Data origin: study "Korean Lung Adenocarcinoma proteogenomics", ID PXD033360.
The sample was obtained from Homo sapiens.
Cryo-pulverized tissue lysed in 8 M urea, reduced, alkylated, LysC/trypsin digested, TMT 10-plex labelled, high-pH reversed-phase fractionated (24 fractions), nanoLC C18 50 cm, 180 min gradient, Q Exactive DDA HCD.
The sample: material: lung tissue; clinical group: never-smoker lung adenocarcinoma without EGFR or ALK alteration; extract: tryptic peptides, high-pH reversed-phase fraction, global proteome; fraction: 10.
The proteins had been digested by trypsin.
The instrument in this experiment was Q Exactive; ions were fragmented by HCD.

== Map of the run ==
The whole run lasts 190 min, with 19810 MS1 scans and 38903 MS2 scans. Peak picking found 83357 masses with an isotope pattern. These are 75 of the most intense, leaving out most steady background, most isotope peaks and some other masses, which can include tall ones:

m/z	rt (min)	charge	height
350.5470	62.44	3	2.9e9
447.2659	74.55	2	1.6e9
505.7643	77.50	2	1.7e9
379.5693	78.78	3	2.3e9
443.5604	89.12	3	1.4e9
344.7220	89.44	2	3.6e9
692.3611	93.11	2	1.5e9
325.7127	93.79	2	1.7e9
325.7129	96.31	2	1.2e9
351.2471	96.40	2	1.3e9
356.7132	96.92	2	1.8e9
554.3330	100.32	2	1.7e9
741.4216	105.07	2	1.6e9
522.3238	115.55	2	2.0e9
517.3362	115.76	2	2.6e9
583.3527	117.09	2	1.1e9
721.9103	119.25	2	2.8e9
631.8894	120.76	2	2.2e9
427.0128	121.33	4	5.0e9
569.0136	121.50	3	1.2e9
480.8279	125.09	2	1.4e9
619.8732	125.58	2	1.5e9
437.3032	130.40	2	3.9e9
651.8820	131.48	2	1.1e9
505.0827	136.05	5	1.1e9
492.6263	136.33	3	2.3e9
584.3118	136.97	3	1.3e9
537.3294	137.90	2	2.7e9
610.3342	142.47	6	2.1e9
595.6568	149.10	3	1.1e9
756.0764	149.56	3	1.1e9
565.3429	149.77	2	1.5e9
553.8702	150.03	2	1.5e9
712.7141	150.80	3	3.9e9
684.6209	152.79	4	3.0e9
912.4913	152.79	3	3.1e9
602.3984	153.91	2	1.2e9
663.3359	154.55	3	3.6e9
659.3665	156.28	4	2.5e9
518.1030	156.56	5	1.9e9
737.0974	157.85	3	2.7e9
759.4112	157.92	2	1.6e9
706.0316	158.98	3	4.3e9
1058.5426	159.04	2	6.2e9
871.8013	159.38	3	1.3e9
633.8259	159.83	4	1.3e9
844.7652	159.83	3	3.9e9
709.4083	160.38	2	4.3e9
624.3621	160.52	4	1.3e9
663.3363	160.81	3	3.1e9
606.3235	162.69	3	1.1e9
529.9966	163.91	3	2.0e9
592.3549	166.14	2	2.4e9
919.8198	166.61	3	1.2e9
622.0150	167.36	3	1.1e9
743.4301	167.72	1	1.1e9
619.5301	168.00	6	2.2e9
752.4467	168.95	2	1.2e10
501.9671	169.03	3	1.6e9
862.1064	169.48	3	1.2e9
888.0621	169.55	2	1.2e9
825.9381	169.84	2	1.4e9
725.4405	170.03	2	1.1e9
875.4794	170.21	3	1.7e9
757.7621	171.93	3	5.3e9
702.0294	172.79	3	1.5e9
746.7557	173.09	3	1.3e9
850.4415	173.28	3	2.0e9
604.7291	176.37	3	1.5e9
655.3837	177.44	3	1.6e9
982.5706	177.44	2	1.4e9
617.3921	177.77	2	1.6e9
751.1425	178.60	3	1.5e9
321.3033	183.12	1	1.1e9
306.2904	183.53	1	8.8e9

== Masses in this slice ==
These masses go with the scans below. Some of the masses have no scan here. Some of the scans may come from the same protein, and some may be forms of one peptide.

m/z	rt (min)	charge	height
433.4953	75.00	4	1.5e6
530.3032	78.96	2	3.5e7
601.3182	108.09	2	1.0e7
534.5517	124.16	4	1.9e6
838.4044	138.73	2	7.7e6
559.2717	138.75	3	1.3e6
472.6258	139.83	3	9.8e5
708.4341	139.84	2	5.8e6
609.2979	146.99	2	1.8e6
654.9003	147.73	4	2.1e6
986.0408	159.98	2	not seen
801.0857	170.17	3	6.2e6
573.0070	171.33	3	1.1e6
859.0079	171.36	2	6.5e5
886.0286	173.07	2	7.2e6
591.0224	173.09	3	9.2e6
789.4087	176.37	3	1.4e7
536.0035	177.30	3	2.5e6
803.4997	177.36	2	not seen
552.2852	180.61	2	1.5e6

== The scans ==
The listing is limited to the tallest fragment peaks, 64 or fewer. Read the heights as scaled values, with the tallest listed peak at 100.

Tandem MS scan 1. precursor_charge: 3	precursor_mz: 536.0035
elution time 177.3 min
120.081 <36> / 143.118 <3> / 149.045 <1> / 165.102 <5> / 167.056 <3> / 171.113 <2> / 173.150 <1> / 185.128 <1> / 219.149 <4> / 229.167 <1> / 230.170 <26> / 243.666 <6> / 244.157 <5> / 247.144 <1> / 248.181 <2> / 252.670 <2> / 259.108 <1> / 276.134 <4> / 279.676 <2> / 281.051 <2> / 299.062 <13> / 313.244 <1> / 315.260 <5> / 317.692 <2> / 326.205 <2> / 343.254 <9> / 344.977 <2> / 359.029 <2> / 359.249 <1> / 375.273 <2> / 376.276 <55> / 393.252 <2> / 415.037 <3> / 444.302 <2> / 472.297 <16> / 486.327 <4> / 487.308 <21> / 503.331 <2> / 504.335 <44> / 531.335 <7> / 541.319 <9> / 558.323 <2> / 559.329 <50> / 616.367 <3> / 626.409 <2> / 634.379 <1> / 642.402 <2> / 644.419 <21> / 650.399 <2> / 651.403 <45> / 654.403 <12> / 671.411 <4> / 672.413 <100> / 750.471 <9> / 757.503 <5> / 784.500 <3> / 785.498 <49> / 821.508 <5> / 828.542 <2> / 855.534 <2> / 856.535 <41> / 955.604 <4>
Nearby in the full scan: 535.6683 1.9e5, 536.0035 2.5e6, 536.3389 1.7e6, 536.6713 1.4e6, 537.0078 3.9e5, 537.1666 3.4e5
Peaks accounted for: 120.08 -> immonium F; 143.12 -> internal-AV-CO; 171.11 -> internal-AV; 185.13 -> internal-IA; 219.15 -> internal-VF-CO; 230.17 -> tag ion; 244.16 -> y(2)-NH3++; 247.14 -> internal-VF; 252.67 -> y(2)++; 276.13 -> internal-FQ; 315.26 -> a(1); 317.69 -> y(3)-NH3++; 326.21 -> y(3)++; 343.25 -> b(1); 359.25 -> y(1)-NH3; 376.28 -> y(1); 444.30 -> a(2); 472.30 -> b(2); 486.33 -> y(2)-H2O; 487.31 -> y(2)-NH3; 504.34 -> y(2); 531.34 -> a(3); 541.32 -> b(3)-H2O; 559.33 -> b(3); 634.38 -> y(3)-NH3; 644.42 -> a(4); 651.40 -> y(3); 654.40 -> b(4)-H2O; 672.41 -> b(4); 750.47 -> y(4); 757.50 -> a(5); 785.50 -> b(5); 821.51 -> y(5); 828.54 -> a(6); 856.54 -> b(6); 955.60 -> b(7)
Interpretation: [TMT6plex]-IESLIAVFQK[TMT6plex] (0.99)
From: Protein S100-A11 (S100A11, P31949)

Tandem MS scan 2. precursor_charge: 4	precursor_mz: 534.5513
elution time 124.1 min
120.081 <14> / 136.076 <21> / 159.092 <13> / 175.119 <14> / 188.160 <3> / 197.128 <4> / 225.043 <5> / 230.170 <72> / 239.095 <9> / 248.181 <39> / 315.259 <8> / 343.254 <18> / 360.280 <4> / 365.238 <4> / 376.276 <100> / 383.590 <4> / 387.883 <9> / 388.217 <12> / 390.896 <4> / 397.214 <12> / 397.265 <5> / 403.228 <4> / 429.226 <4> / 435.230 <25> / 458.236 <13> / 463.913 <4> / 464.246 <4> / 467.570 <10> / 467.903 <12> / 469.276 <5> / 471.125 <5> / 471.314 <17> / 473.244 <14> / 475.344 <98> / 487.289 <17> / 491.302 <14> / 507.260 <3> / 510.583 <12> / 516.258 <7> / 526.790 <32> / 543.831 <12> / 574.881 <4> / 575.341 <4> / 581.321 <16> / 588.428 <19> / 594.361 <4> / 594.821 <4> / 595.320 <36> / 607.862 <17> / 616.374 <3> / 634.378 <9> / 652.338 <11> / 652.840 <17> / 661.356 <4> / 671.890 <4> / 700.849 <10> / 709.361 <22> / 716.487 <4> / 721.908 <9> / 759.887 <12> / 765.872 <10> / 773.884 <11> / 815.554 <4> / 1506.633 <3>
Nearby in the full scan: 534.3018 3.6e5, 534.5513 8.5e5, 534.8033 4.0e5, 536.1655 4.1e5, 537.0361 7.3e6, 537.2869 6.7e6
Peaks accounted for: 120.08 -> immonium F; 136.08 -> immonium Y; 230.17 -> tag ion; 315.26 -> a(1); 343.25 -> b(1); 376.28 -> y(1); 397.21 -> b(7)+++; 435.23 -> b(8)+++; 469.28 -> b(5)++; 471.31 -> b(2); 473.24 -> b(9)+++; 475.34 -> y(2); 516.26 -> b(10)+++; 526.79 -> b(6)++; 588.43 -> y(3); 595.32 -> b(7)++; 634.38 -> b(3); 652.34 -> b(8)++; 652.84 -> b(8)++ M+1; 700.85 -> b(9)-NH3++; 709.36 -> b(9)++; 773.88 -> b(10)++
Interpretation: [TMT6plex]-LQYFRDHNNEIVK[TMT6plex] with an M+1 precursor (0.99)
From: Ras GTPase-activating-like protein IQGAP2 (IQGAP2, Q13576)

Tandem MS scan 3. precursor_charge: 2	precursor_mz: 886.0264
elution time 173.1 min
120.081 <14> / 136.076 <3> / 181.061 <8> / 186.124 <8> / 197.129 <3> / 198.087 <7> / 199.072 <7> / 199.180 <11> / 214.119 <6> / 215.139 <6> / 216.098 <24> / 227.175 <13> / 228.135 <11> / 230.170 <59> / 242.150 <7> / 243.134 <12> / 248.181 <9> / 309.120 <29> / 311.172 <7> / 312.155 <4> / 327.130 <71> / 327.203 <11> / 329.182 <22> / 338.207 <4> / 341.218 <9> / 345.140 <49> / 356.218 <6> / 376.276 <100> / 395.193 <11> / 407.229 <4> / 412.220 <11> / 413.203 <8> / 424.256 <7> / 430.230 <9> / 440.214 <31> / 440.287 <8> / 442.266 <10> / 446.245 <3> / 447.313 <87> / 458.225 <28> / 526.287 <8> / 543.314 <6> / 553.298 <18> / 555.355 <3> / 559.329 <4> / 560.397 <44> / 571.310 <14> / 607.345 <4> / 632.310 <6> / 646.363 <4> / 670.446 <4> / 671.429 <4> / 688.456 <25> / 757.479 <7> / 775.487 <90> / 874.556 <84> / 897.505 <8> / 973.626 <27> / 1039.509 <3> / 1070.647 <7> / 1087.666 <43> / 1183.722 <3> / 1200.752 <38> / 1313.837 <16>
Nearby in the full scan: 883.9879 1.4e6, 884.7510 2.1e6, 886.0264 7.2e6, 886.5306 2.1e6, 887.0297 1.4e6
Peaks accounted for: 186.12 -> internal-NV-CO; 198.09 -> internal-SQ-H2O; 199.07 -> b(2)-H2O; 199.18 -> internal-LL-CO; 214.12 -> internal-NV; 216.10 -> internal-SQ; 227.18 -> internal-LL; 228.14 -> internal-LN; 230.17 -> tag ion; 242.15 -> internal-QL; 311.17 -> internal-SQL-H2O; 327.13 -> b(3)-H2O; 327.20 -> internal-LNV; 329.18 -> internal-SQL; 341.22 -> internal-LLN; 345.14 -> b(3); 376.28 -> y(1); 430.23 -> a(4); 440.21 -> b(4)-H2O; 440.29 -> internal-LLNV; 442.27 -> internal-SQLL; 447.31 -> y(2); 458.23 -> b(4); 543.31 -> a(5); 553.30 -> b(5)-H2O; 560.40 -> y(3); 571.31 -> b(5); 670.45 -> y(4)-H2O; 671.43 -> y(4)-NH3; 688.46 -> y(4); 757.48 -> y(5)-H2O; 775.49 -> y(5); 874.56 -> y(6); 897.51 -> b(8); 973.63 -> y(7); 1070.65 -> y(8)-NH3; 1087.67 -> y(8); 1183.72 -> y(9)-NH3; 1200.75 -> y(9); 1313.84 -> y(10)
Interpretation: ESQLLLNVVSQLAK[TMT6plex] (0.99)
From: Mitochondrial ribonuclease P catalytic subunit (PRORP, O15091)

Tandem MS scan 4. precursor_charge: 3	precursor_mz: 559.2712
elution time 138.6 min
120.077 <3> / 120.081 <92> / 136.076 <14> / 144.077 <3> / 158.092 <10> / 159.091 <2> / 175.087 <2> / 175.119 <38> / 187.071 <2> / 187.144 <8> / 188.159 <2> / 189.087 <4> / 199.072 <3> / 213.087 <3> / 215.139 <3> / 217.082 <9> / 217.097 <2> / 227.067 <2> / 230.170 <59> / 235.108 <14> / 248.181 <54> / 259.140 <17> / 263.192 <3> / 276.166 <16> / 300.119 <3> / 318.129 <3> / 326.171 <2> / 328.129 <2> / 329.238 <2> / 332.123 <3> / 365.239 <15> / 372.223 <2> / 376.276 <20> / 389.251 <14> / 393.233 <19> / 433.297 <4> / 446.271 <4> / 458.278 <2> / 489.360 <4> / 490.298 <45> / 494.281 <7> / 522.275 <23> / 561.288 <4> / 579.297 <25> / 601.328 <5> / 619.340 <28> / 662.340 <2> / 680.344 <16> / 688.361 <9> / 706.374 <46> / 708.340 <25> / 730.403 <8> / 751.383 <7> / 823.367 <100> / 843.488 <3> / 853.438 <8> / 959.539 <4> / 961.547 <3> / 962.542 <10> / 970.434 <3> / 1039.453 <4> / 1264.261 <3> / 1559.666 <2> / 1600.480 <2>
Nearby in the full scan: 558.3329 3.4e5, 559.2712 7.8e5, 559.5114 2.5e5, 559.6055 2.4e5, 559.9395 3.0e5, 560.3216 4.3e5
Peaks accounted for: 120.08 -> immonium F; 136.08 -> immonium Y; 158.09 -> y(1)-NH3; 175.12 -> y(1); 187.07 -> internal-EG; 187.14 -> internal-TL-CO; 189.09 -> internal-SE-CO; 199.07 -> internal-SE-H2O; 215.14 -> internal-TL; 217.08 -> internal-SE; 217.10 -> internal-FS-H2O; 230.17 -> tag ion; 235.11 -> internal-FS; 259.14 -> y(2)-NH3; 276.17 -> y(2); 300.12 -> internal-SET-H2O; 318.13 -> internal-SET; 365.24 -> a(1); 372.22 -> y(3)-NH3; 389.25 -> y(3); 393.23 -> b(1); 490.30 -> y(4); 494.28 -> a(2); 522.28 -> b(2); 561.29 -> b(3)-H2O; 579.30 -> b(3); 601.33 -> y(5)-H2O; 619.34 -> y(5); 680.34 -> a(4); 688.36 -> y(6)-H2O; 706.37 -> y(6); 708.34 -> b(4); 823.37 -> b(5); 853.44 -> y(7); 970.43 -> b(6); 1039.45 -> b(7)-H2O
Interpretation: [TMT6plex]-YEGEDFSETLTR (0.99)
From: Endoplasmic reticulum chaperone BiP (HSPA5, P11021)

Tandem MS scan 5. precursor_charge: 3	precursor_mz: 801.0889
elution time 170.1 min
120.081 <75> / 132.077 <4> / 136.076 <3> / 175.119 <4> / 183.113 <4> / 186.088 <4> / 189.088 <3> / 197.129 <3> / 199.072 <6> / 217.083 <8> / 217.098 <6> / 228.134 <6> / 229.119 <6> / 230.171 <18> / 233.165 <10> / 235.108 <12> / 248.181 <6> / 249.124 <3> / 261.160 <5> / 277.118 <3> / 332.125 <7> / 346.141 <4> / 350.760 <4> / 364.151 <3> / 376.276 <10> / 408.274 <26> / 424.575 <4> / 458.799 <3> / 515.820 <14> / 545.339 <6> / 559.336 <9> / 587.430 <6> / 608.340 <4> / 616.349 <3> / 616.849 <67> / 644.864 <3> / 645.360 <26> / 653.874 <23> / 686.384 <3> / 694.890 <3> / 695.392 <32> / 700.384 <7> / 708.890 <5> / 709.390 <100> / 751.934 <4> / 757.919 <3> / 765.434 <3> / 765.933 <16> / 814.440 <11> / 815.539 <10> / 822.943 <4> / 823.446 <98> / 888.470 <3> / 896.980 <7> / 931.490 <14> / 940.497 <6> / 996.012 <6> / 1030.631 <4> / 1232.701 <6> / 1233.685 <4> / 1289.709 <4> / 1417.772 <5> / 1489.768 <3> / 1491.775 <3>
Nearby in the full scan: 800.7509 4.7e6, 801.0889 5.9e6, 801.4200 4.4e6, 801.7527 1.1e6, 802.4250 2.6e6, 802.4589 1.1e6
Peaks accounted for: 120.08 -> immonium F; 186.09 -> internal-GQ; 189.09 -> internal-DT-CO; 199.07 -> internal-DT-H2O; 217.08 -> internal-DT; 217.10 -> internal-FS-H2O; 228.13 -> y(2)-H2O; 229.12 -> y(2)-NH3; 230.17 -> tag ion; 233.17 -> internal-FL-CO; 235.11 -> internal-FS; 249.12 -> internal-EF-CO; 261.16 -> internal-FL; 277.12 -> internal-EF; 346.14 -> internal-FSE-H2O; 350.76 -> b(2)++; 364.15 -> internal-FSE; 408.27 -> b(3)++; 458.80 -> b(4)++; 515.82 -> b(5)++; 559.34 -> b(6)++; 587.43 -> b(1); 608.34 -> b(7)-NH3++; 616.85 -> b(7)++; 645.36 -> b(8)++; 700.38 -> b(9)-H2O++; 709.39 -> b(9)++; 765.93 -> b(10)++; 814.44 -> b(11)-H2O++; 815.54 -> b(3); 823.45 -> b(11)++; 888.47 -> b(12)-NH3++; 896.98 -> b(12)++; 931.49 -> b(13)-H2O++; 940.50 -> b(13)++; 996.01 -> b(14)-H2O++; 1030.63 -> b(5); 1232.70 -> b(7); 1289.71 -> b(8); 1417.77 -> b(9)
Interpretation: [TMT6plex]-K[TMT6plex]LDTNSDGQLDFSEFLN (0.90)
From: Protein S100-A11 (S100A11, P31949)

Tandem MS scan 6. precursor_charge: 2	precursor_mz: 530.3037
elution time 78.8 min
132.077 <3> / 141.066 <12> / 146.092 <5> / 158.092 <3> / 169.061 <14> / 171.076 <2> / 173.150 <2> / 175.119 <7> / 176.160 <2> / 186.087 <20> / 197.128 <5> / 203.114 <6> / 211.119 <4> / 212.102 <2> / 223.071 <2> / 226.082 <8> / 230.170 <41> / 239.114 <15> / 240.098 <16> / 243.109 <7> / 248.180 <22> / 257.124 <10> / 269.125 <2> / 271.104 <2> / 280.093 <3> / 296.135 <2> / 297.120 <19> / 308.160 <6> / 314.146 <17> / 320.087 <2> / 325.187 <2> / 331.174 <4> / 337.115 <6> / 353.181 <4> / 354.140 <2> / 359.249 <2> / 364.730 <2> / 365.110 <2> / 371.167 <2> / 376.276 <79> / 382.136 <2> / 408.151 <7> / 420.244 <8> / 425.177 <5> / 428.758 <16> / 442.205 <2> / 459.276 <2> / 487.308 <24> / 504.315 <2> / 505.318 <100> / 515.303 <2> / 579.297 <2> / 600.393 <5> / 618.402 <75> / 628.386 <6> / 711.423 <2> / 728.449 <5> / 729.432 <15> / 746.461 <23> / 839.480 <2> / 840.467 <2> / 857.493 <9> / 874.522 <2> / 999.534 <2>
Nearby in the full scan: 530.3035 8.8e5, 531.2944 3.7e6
Peaks accounted for: 158.09 -> a(2); 169.06 -> b(2)-NH3; 186.09 -> b(2); 230.17 -> tag ion; 243.11 -> internal-NQ; 257.12 -> internal-QQ; 296.14 -> b(3)-H2O; 297.12 -> b(3)-NH3; 314.15 -> b(3); 359.25 -> y(1)-NH3; 364.73 -> y(4)-H2O++; 371.17 -> internal-NQQ; 376.28 -> y(1); 425.18 -> b(4)-NH3; 428.76 -> y(5)-H2O++; 442.21 -> b(4); 487.31 -> y(2)-H2O; 505.32 -> y(2); 600.39 -> y(3)-H2O; 618.40 -> y(3); 728.45 -> y(4)-H2O; 729.43 -> y(4)-NH3; 746.46 -> y(4); 857.49 -> y(5)-NH3; 874.52 -> y(5)
Interpretation: ANQQLEK[TMT6plex] (0.99)
From: Ras GTPase-activating-like protein IQGAP2 (IQGAP2, Q13576)

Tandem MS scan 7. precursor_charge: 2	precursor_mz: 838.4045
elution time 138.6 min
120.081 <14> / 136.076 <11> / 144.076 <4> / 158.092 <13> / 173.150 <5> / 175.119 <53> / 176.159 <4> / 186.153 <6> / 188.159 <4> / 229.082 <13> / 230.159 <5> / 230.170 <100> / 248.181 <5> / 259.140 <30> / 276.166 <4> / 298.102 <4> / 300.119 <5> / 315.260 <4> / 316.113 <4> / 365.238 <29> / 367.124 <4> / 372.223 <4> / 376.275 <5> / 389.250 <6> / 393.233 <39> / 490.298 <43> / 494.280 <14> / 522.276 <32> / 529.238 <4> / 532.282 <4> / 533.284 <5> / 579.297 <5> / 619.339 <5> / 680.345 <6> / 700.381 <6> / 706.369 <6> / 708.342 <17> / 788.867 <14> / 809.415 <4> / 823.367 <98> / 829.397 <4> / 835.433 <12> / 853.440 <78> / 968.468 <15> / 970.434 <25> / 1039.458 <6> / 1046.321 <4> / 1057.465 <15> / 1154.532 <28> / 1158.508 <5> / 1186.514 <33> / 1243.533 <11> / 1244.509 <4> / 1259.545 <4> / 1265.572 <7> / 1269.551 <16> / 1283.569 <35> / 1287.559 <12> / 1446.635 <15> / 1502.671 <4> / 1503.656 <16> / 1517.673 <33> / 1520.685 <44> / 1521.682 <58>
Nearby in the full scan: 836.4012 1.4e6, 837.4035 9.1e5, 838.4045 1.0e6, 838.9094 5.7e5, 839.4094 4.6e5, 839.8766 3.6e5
The same neutral mass as scan 4, at another charge and at about the same time. The peaks in common include scan 4's b(6), y(1), y(2), y(3), y(4), y(5), y(6) and y(7).
Peaks accounted for: 120.08 -> immonium F; 136.08 -> immonium Y; 158.09 -> y(1)-NH3; 175.12 -> y(1); 230.17 -> tag ion; 259.14 -> y(2)-NH3; 276.17 -> y(2); 298.10 -> internal-EGE-H2O; 316.11 -> internal-EGE; 365.24 -> a(1); 372.22 -> y(3)-NH3; 389.25 -> y(3); 393.23 -> b(1); 490.30 -> y(4); 494.28 -> a(2); 522.28 -> b(2); 579.30 -> b(3); 619.34 -> y(5); 680.35 -> a(4); 706.37 -> y(6); 708.34 -> b(4); 823.37 -> b(5); 829.40 -> p-H2O++; 835.43 -> y(7)-H2O; 853.44 -> y(7); 968.47 -> y(8); 970.43 -> b(6); 1039.46 -> b(7)-H2O; 1057.47 -> b(7); 1154.53 -> y(10); 1158.51 -> a(8); 1186.51 -> b(8); 1265.57 -> y(11)-H2O; 1269.55 -> b(9)-H2O; 1283.57 -> y(11); 1287.56 -> b(9)
Interpretation: [TMT6plex]-YEGEDFSETLTR (0.99)
From: Endoplasmic reticulum chaperone BiP (HSPA5, P11021)

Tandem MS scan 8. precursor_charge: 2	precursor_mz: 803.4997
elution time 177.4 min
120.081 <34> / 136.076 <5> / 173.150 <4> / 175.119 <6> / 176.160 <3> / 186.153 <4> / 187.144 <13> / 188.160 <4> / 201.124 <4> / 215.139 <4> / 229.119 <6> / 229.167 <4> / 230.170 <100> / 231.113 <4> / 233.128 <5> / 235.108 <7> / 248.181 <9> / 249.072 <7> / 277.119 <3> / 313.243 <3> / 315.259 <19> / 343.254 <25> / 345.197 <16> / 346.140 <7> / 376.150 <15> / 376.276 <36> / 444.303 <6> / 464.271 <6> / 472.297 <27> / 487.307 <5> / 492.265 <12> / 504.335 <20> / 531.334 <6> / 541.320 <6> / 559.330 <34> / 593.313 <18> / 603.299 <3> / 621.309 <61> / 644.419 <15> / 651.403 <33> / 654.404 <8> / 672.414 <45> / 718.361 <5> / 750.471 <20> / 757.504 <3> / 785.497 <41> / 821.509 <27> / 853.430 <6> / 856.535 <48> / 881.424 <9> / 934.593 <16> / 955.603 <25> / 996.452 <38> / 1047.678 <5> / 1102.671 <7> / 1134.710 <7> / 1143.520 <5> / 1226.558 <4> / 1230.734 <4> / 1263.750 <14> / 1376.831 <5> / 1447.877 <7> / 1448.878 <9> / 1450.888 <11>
Same neutral mass as scan 1, in a different charge state and at about the same time. Recurring here: scan 1's b(5), b(6), b(7), y(1), y(2), y(3), y(4) and y(5).
Peaks accounted for: 120.08 -> immonium F; 201.12 -> internal-SL; 230.17 -> tag ion; 315.26 -> a(1); 343.25 -> b(1); 376.28 -> y(1); 444.30 -> a(2); 472.30 -> b(2); 487.31 -> y(2)-NH3; 504.34 -> y(2); 531.33 -> a(3); 541.32 -> b(3)-H2O; 559.33 -> b(3); 644.42 -> a(4); 651.40 -> y(3); 654.40 -> b(4)-H2O; 672.41 -> b(4); 750.47 -> y(4); 757.50 -> a(5); 785.50 -> b(5); 821.51 -> y(5); 856.54 -> b(6); 934.59 -> y(6); 955.60 -> b(7); 1047.68 -> y(7); 1102.67 -> b(8); 1134.71 -> y(8); 1230.73 -> b(9); 1263.75 -> y(9)
Interpretation: [TMT6plex]-IESLIAVFQK[TMT6plex] (0.99)
From: Protein S100-A11 (S100A11, P31949)

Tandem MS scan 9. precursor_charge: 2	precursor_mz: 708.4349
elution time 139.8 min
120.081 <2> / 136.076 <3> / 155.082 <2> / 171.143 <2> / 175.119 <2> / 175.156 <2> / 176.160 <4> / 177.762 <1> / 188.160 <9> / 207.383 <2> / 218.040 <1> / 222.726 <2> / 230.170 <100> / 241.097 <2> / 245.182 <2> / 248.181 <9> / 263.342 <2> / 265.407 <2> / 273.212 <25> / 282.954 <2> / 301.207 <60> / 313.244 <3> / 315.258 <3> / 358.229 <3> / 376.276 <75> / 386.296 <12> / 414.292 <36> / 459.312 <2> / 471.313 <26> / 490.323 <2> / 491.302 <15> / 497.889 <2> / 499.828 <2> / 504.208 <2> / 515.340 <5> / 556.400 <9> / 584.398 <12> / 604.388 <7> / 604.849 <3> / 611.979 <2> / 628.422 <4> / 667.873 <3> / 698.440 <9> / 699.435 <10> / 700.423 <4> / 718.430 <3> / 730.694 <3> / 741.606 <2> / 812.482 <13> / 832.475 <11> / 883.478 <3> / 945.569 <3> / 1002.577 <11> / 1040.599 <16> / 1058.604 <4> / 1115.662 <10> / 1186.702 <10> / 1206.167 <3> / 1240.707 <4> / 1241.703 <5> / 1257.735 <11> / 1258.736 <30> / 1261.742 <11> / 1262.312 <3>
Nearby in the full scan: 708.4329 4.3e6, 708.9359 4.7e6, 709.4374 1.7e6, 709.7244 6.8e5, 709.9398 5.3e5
Peaks accounted for: 230.17 -> tag ion; 273.21 -> a(1); 301.21 -> b(1); 376.28 -> y(1); 386.30 -> a(2); 414.29 -> b(2); 471.31 -> b(3); 491.30 -> y(2); 556.40 -> a(4); 584.40 -> b(4); 604.39 -> y(3); 698.44 -> b(5); 699.44 -> p-H2O++; 700.42 -> y(4)-H2O; 718.43 -> y(4); 812.48 -> b(6); 832.48 -> y(5); 1002.58 -> y(7); 1040.60 -> b(8); 1115.66 -> y(8)
Interpretation: [TMT6plex]-AIGLNNLDK[TMT6plex] (0.99)
From: Ras GTPase-activating-like protein IQGAP2 (IQGAP2, Q13576)

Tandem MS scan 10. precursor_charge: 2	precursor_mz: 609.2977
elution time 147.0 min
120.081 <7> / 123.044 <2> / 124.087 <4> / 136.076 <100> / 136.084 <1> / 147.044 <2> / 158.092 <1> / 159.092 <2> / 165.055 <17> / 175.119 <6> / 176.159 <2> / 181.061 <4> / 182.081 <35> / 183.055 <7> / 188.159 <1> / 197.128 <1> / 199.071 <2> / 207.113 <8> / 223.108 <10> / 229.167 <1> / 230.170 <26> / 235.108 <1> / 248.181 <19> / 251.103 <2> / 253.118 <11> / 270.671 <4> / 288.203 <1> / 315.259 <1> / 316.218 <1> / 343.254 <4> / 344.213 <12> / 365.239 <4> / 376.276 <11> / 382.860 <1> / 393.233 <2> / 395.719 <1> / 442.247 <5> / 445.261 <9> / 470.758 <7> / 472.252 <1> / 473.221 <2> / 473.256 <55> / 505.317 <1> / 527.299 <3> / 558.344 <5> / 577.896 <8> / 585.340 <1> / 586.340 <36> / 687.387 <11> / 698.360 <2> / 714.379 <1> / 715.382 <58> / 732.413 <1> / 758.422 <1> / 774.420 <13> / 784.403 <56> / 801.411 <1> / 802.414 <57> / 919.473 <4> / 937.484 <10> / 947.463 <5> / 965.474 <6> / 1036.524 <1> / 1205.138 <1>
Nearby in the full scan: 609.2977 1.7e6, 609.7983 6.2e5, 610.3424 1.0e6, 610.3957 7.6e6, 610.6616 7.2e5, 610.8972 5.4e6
Peaks accounted for: 136.08 -> immonium Y; 182.08 -> y(1); 223.11 -> internal-SY-CO; 230.17 -> tag ion; 235.11 -> y(2)-H2O; 251.10 -> internal-SY; 253.12 -> y(2); 316.22 -> a(1); 344.21 -> b(1); 445.26 -> a(2); 473.26 -> b(2); 558.34 -> a(3); 586.34 -> b(3); 687.39 -> a(4); 698.36 -> b(4)-NH3; 715.38 -> b(4); 774.42 -> a(5); 784.40 -> b(5)-H2O; 802.41 -> b(5); 937.48 -> a(6); 947.46 -> b(6)-H2O; 965.47 -> b(6); 1036.52 -> b(7)
Interpretation: [TMT6plex]-NELESYAY (0.99)
From: Endoplasmic reticulum chaperone BiP (HSPA5, P11021)

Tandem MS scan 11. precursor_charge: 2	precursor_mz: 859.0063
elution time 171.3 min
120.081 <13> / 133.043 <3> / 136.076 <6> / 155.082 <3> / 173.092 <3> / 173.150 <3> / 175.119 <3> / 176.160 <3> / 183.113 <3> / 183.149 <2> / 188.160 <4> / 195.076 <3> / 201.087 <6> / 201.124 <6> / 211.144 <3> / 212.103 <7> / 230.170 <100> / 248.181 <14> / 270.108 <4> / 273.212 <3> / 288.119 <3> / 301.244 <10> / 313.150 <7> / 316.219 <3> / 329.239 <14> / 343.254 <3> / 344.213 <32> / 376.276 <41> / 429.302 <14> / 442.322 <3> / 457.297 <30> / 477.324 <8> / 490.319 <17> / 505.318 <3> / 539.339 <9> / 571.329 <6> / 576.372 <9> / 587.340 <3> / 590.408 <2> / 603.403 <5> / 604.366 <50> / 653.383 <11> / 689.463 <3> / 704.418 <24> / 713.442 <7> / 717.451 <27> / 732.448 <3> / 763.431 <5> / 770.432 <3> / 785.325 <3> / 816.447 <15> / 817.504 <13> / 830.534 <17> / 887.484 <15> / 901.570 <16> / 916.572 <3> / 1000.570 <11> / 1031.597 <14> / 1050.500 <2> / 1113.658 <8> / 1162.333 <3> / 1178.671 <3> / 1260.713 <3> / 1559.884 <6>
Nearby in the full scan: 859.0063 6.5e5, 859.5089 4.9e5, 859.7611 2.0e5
Peaks accounted for: 120.08 -> immonium F; 136.08 -> immonium Y; 230.17 -> tag ion; 316.22 -> a(1); 344.21 -> b(1); 376.28 -> y(1); 429.30 -> a(2); 457.30 -> b(2); 539.34 -> y(2); 576.37 -> a(3); 587.34 -> b(3)-NH3; 604.37 -> b(3); 653.38 -> y(3); 717.45 -> b(4); 816.45 -> y(4); 830.53 -> b(5); 887.48 -> y(5); 901.57 -> b(6); 1000.57 -> y(6); 1113.66 -> y(7); 1178.67 -> b(8); 1260.71 -> y(8)
Interpretation: [TMT6plex]-NLFILAYNYK[TMT6plex] (0.99)
From: Fatty acid CoA ligase Acsl3 (ACSL3, O95573)

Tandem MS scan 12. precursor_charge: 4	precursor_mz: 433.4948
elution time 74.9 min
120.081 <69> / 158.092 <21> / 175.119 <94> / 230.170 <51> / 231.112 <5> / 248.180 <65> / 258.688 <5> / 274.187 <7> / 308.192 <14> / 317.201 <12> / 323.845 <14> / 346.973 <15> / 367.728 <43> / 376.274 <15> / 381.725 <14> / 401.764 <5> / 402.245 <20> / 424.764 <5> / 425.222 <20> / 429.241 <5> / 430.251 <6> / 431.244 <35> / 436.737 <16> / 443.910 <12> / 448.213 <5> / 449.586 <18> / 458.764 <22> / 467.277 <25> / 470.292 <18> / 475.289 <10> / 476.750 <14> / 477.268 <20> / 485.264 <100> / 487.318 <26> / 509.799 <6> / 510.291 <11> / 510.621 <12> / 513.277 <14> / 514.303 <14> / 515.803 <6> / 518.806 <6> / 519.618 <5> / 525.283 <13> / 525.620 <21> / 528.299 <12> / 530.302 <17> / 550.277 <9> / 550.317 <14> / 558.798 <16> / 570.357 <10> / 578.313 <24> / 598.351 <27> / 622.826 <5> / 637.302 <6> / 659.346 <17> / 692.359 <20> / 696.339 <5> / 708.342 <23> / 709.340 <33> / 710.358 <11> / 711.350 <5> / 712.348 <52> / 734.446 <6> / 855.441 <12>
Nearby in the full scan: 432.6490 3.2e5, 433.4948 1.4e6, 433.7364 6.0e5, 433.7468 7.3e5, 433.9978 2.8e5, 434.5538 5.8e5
Peaks accounted for: 120.08 -> immonium F; 158.09 -> y(1)-NH3; 175.12 -> y(1); 230.17 -> tag ion; 274.19 -> y(2); 308.19 -> b(3)++; 323.85 -> y(8)+++; 381.73 -> b(4)++; 402.25 -> y(3); 429.24 -> p-NH3++++; 430.25 -> b(5)++; 436.74 -> y(7)++; 443.91 -> b(9)+++; 458.76 -> b(6)++; 470.29 -> b(2)-NH3; 476.75 -> y(8)-NH3++; 485.26 -> y(8)++; 487.32 -> b(2); 513.28 -> y(4)-NH3; 519.62 -> b(11)+++; 528.30 -> b(7)-NH3++; 530.30 -> y(4); 558.80 -> y(9)++; 598.35 -> b(3)-NH3; 622.83 -> y(10)++; 659.35 -> y(5); 696.34 -> internal-PGREQQ; 855.44 -> y(7)-NH3
Interpretation: [TMT6plex]-RTQFPGREQQVR (0.99)
From: Transmembrane and ubiquitin-like domain-containing protein 1 (TMUB1, Q9BVT8)

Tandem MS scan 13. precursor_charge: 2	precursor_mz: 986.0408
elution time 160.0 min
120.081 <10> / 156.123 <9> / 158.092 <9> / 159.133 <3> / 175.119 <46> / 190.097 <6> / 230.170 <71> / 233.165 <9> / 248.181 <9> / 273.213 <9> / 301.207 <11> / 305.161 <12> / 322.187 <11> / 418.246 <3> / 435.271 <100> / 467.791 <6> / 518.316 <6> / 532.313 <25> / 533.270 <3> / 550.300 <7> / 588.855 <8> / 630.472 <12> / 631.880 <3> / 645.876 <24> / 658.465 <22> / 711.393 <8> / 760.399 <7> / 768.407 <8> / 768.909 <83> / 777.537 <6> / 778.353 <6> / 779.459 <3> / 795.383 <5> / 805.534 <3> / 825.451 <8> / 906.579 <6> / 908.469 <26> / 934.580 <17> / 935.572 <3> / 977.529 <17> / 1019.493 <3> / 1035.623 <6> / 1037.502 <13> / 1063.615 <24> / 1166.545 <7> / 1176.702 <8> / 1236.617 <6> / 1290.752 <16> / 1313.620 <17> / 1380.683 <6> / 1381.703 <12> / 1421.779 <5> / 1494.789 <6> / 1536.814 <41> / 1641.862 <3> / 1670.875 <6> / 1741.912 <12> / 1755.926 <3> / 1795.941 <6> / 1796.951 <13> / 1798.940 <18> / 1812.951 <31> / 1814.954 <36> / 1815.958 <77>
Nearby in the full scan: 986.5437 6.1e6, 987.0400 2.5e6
Peaks accounted for: 120.08 -> immonium F; 158.09 -> y(1)-NH3; 175.12 -> y(1); 230.17 -> tag ion; 273.21 -> a(1); 301.21 -> b(1); 305.16 -> y(2)-NH3; 322.19 -> y(2); 418.25 -> y(3)-NH3; 435.27 -> y(3); 533.27 -> y(4)-NH3; 550.30 -> y(4); 588.86 -> b(6)++; 630.47 -> a(2); 645.88 -> b(7)++; 658.47 -> b(2); 711.39 -> b(8)++; 760.40 -> b(9)-NH3++; 768.91 -> b(9)++; 777.54 -> a(3); 778.35 -> y(6)-NH3; 795.38 -> y(6); 805.53 -> b(3); 825.45 -> b(10)++; 906.58 -> a(4); 908.47 -> y(7); 934.58 -> b(4); 977.53 -> p-NH3++; 1019.49 -> y(8)-H2O; 1035.62 -> a(5); 1037.50 -> y(8); 1063.62 -> b(5); 1166.55 -> y(9); 1176.70 -> b(6); 1290.75 -> b(7); 1313.62 -> y(10); 1421.78 -> b(8); 1536.81 -> b(9); 1670.88 -> y(11); 1796.95 -> b(11)
Interpretation: [TMT6plex]-AK[TMT6plex]FEELNMDLFR (0.99)
From: Endoplasmic reticulum chaperone BiP (HSPA5, P11021)

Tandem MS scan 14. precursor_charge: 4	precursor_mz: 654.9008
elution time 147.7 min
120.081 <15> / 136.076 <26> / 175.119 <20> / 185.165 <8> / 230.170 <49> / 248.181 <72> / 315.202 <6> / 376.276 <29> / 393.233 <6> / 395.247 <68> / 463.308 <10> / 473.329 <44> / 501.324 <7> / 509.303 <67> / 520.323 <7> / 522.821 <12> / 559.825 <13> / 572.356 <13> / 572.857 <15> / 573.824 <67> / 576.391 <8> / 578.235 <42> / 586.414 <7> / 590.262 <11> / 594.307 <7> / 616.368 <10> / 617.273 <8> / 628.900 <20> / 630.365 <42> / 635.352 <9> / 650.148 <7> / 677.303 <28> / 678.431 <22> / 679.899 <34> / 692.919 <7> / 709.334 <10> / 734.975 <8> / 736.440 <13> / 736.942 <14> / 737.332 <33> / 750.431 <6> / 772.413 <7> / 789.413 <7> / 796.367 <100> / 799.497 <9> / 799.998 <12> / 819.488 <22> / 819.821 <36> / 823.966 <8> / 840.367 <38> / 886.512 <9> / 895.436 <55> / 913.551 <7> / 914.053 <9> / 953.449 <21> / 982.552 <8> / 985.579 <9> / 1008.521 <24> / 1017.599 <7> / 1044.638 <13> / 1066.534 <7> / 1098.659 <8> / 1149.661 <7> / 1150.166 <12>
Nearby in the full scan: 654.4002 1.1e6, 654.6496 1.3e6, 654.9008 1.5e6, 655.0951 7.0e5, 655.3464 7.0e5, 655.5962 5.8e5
Peaks accounted for: 230.17 -> tag ion; 376.28 -> y(1); 395.25 -> b(3)++; 473.33 -> y(2); 509.30 -> b(5)++; 522.82 -> y(8)++; 572.36 -> y(9)++; 572.86 -> y(9)++ M+1; 573.82 -> b(6)++; 586.41 -> y(3); 628.90 -> y(10)++; 630.37 -> b(7)++; 650.15 -> p-NH3++++; 678.43 -> y(11)++; 679.90 -> b(8)++; 734.98 -> y(12)++; 736.44 -> b(9)++; 736.94 -> b(9)++ M+1; 799.50 -> y(13)++; 800.00 -> y(13)++ M+1; 886.51 -> b(13)++; 913.55 -> y(15)++; 914.05 -> y(15)++ M+1; 1017.60 -> b(5); 1044.64 -> y(8)
Interpretation: [TMT6plex]-K[TMT6plex]SDIDEIVLVGGSTRIPK[TMT6plex] with an M+2 precursor (0.99)
From: Endoplasmic reticulum chaperone BiP (HSPA5, P11021)

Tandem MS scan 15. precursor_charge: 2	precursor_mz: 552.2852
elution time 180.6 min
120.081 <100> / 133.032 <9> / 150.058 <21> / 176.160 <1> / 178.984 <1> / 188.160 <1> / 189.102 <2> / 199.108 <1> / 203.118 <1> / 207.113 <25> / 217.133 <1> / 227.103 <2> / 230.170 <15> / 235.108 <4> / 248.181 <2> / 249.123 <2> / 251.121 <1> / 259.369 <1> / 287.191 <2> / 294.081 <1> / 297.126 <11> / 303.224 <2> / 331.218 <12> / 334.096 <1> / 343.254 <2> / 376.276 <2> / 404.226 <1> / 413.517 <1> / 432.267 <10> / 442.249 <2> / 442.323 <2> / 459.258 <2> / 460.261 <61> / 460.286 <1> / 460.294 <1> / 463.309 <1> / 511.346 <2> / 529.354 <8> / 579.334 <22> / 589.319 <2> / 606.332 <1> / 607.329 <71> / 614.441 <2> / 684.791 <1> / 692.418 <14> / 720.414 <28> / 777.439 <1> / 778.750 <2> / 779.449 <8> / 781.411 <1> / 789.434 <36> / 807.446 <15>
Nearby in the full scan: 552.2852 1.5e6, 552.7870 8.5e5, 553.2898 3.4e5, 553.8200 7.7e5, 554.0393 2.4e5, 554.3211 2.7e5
Peaks accounted for: 120.08 -> immonium F; 150.06 -> y(1); 207.11 -> internal-SF-CO; 230.17 -> tag ion; 235.11 -> internal-SF; 297.13 -> y(2); 303.22 -> a(1); 331.22 -> b(1); 432.27 -> a(2); 442.25 -> b(2)-H2O; 460.26 -> b(2); 579.33 -> a(3); 589.32 -> b(3)-H2O; 607.33 -> b(3); 692.42 -> a(4); 720.41 -> b(4); 779.45 -> a(5); 789.43 -> b(5)-H2O; 807.45 -> b(5)
Interpretation: [TMT6plex]-TEFLSFM (0.99)
From: Protein S100-A11 (S100A11, P31949)

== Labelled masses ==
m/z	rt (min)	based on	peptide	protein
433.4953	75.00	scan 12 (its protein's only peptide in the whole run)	[TMT6plex]-RTQFPGREQQVR	TMUB1 (rests on one peptide)
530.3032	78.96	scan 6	ANQQLEK[TMT6plex]	IQGAP2
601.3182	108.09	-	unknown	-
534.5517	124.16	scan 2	[TMT6plex]-LQYFRDHNNEIVK[TMT6plex] with an M+1 precursor	IQGAP2
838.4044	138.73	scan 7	[TMT6plex]-YEGEDFSETLTR	HSPA5
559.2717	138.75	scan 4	[TMT6plex]-YEGEDFSETLTR	HSPA5
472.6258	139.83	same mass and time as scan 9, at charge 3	[TMT6plex]-AIGLNNLDK[TMT6plex]	IQGAP2
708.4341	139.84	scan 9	[TMT6plex]-AIGLNNLDK[TMT6plex]	IQGAP2
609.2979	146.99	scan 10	[TMT6plex]-NELESYAY	HSPA5
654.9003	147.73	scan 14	[TMT6plex]-K[TMT6plex]SDIDEIVLVGGSTRIPK[TMT6plex] with an M+2 precursor	HSPA5
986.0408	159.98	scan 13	[TMT6plex]-AK[TMT6plex]FEELNMDLFR	HSPA5
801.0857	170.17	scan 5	[TMT6plex]-K[TMT6plex]LDTNSDGQLDFSEFLN	S100A11
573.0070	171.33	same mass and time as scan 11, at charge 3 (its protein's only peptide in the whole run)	[TMT6plex]-NLFILAYNYK[TMT6plex]	ACSL3 (rests on one peptide)
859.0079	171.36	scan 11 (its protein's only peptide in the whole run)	[TMT6plex]-NLFILAYNYK[TMT6plex]	ACSL3 (rests on one peptide)
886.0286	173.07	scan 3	ESQLLLNVVSQLAK[TMT6plex]	PRORP
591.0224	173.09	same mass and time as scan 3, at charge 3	ESQLLLNVVSQLAK[TMT6plex]	PRORP
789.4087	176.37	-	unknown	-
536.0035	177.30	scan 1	[TMT6plex]-IESLIAVFQK[TMT6plex]	S100A11
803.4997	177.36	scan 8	[TMT6plex]-IESLIAVFQK[TMT6plex]	S100A11
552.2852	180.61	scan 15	[TMT6plex]-TEFLSFM	S100A11

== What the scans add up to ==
- Scans 1, 5, 8 and 15: 3 peptides of Protein S100-A11 (S100A11, P31949). These scans cover residues 14-23, 37-43 and 66-82 of its 105 residues.
- Scans 2, 6 and 9: 3 peptides of Ras GTPase-activating-like protein IQGAP2 (IQGAP2, Q13576). These scans cover residues 398-406, 744-756 and 817-823 of its 1575 residues.
- Scans 4, 7, 10, 13 and 14: 4 peptides of Endoplasmic reticulum chaperone BiP (HSPA5, P11021). These scans cover residues 313-336, 353-370 and 563-570 of its 654 residues.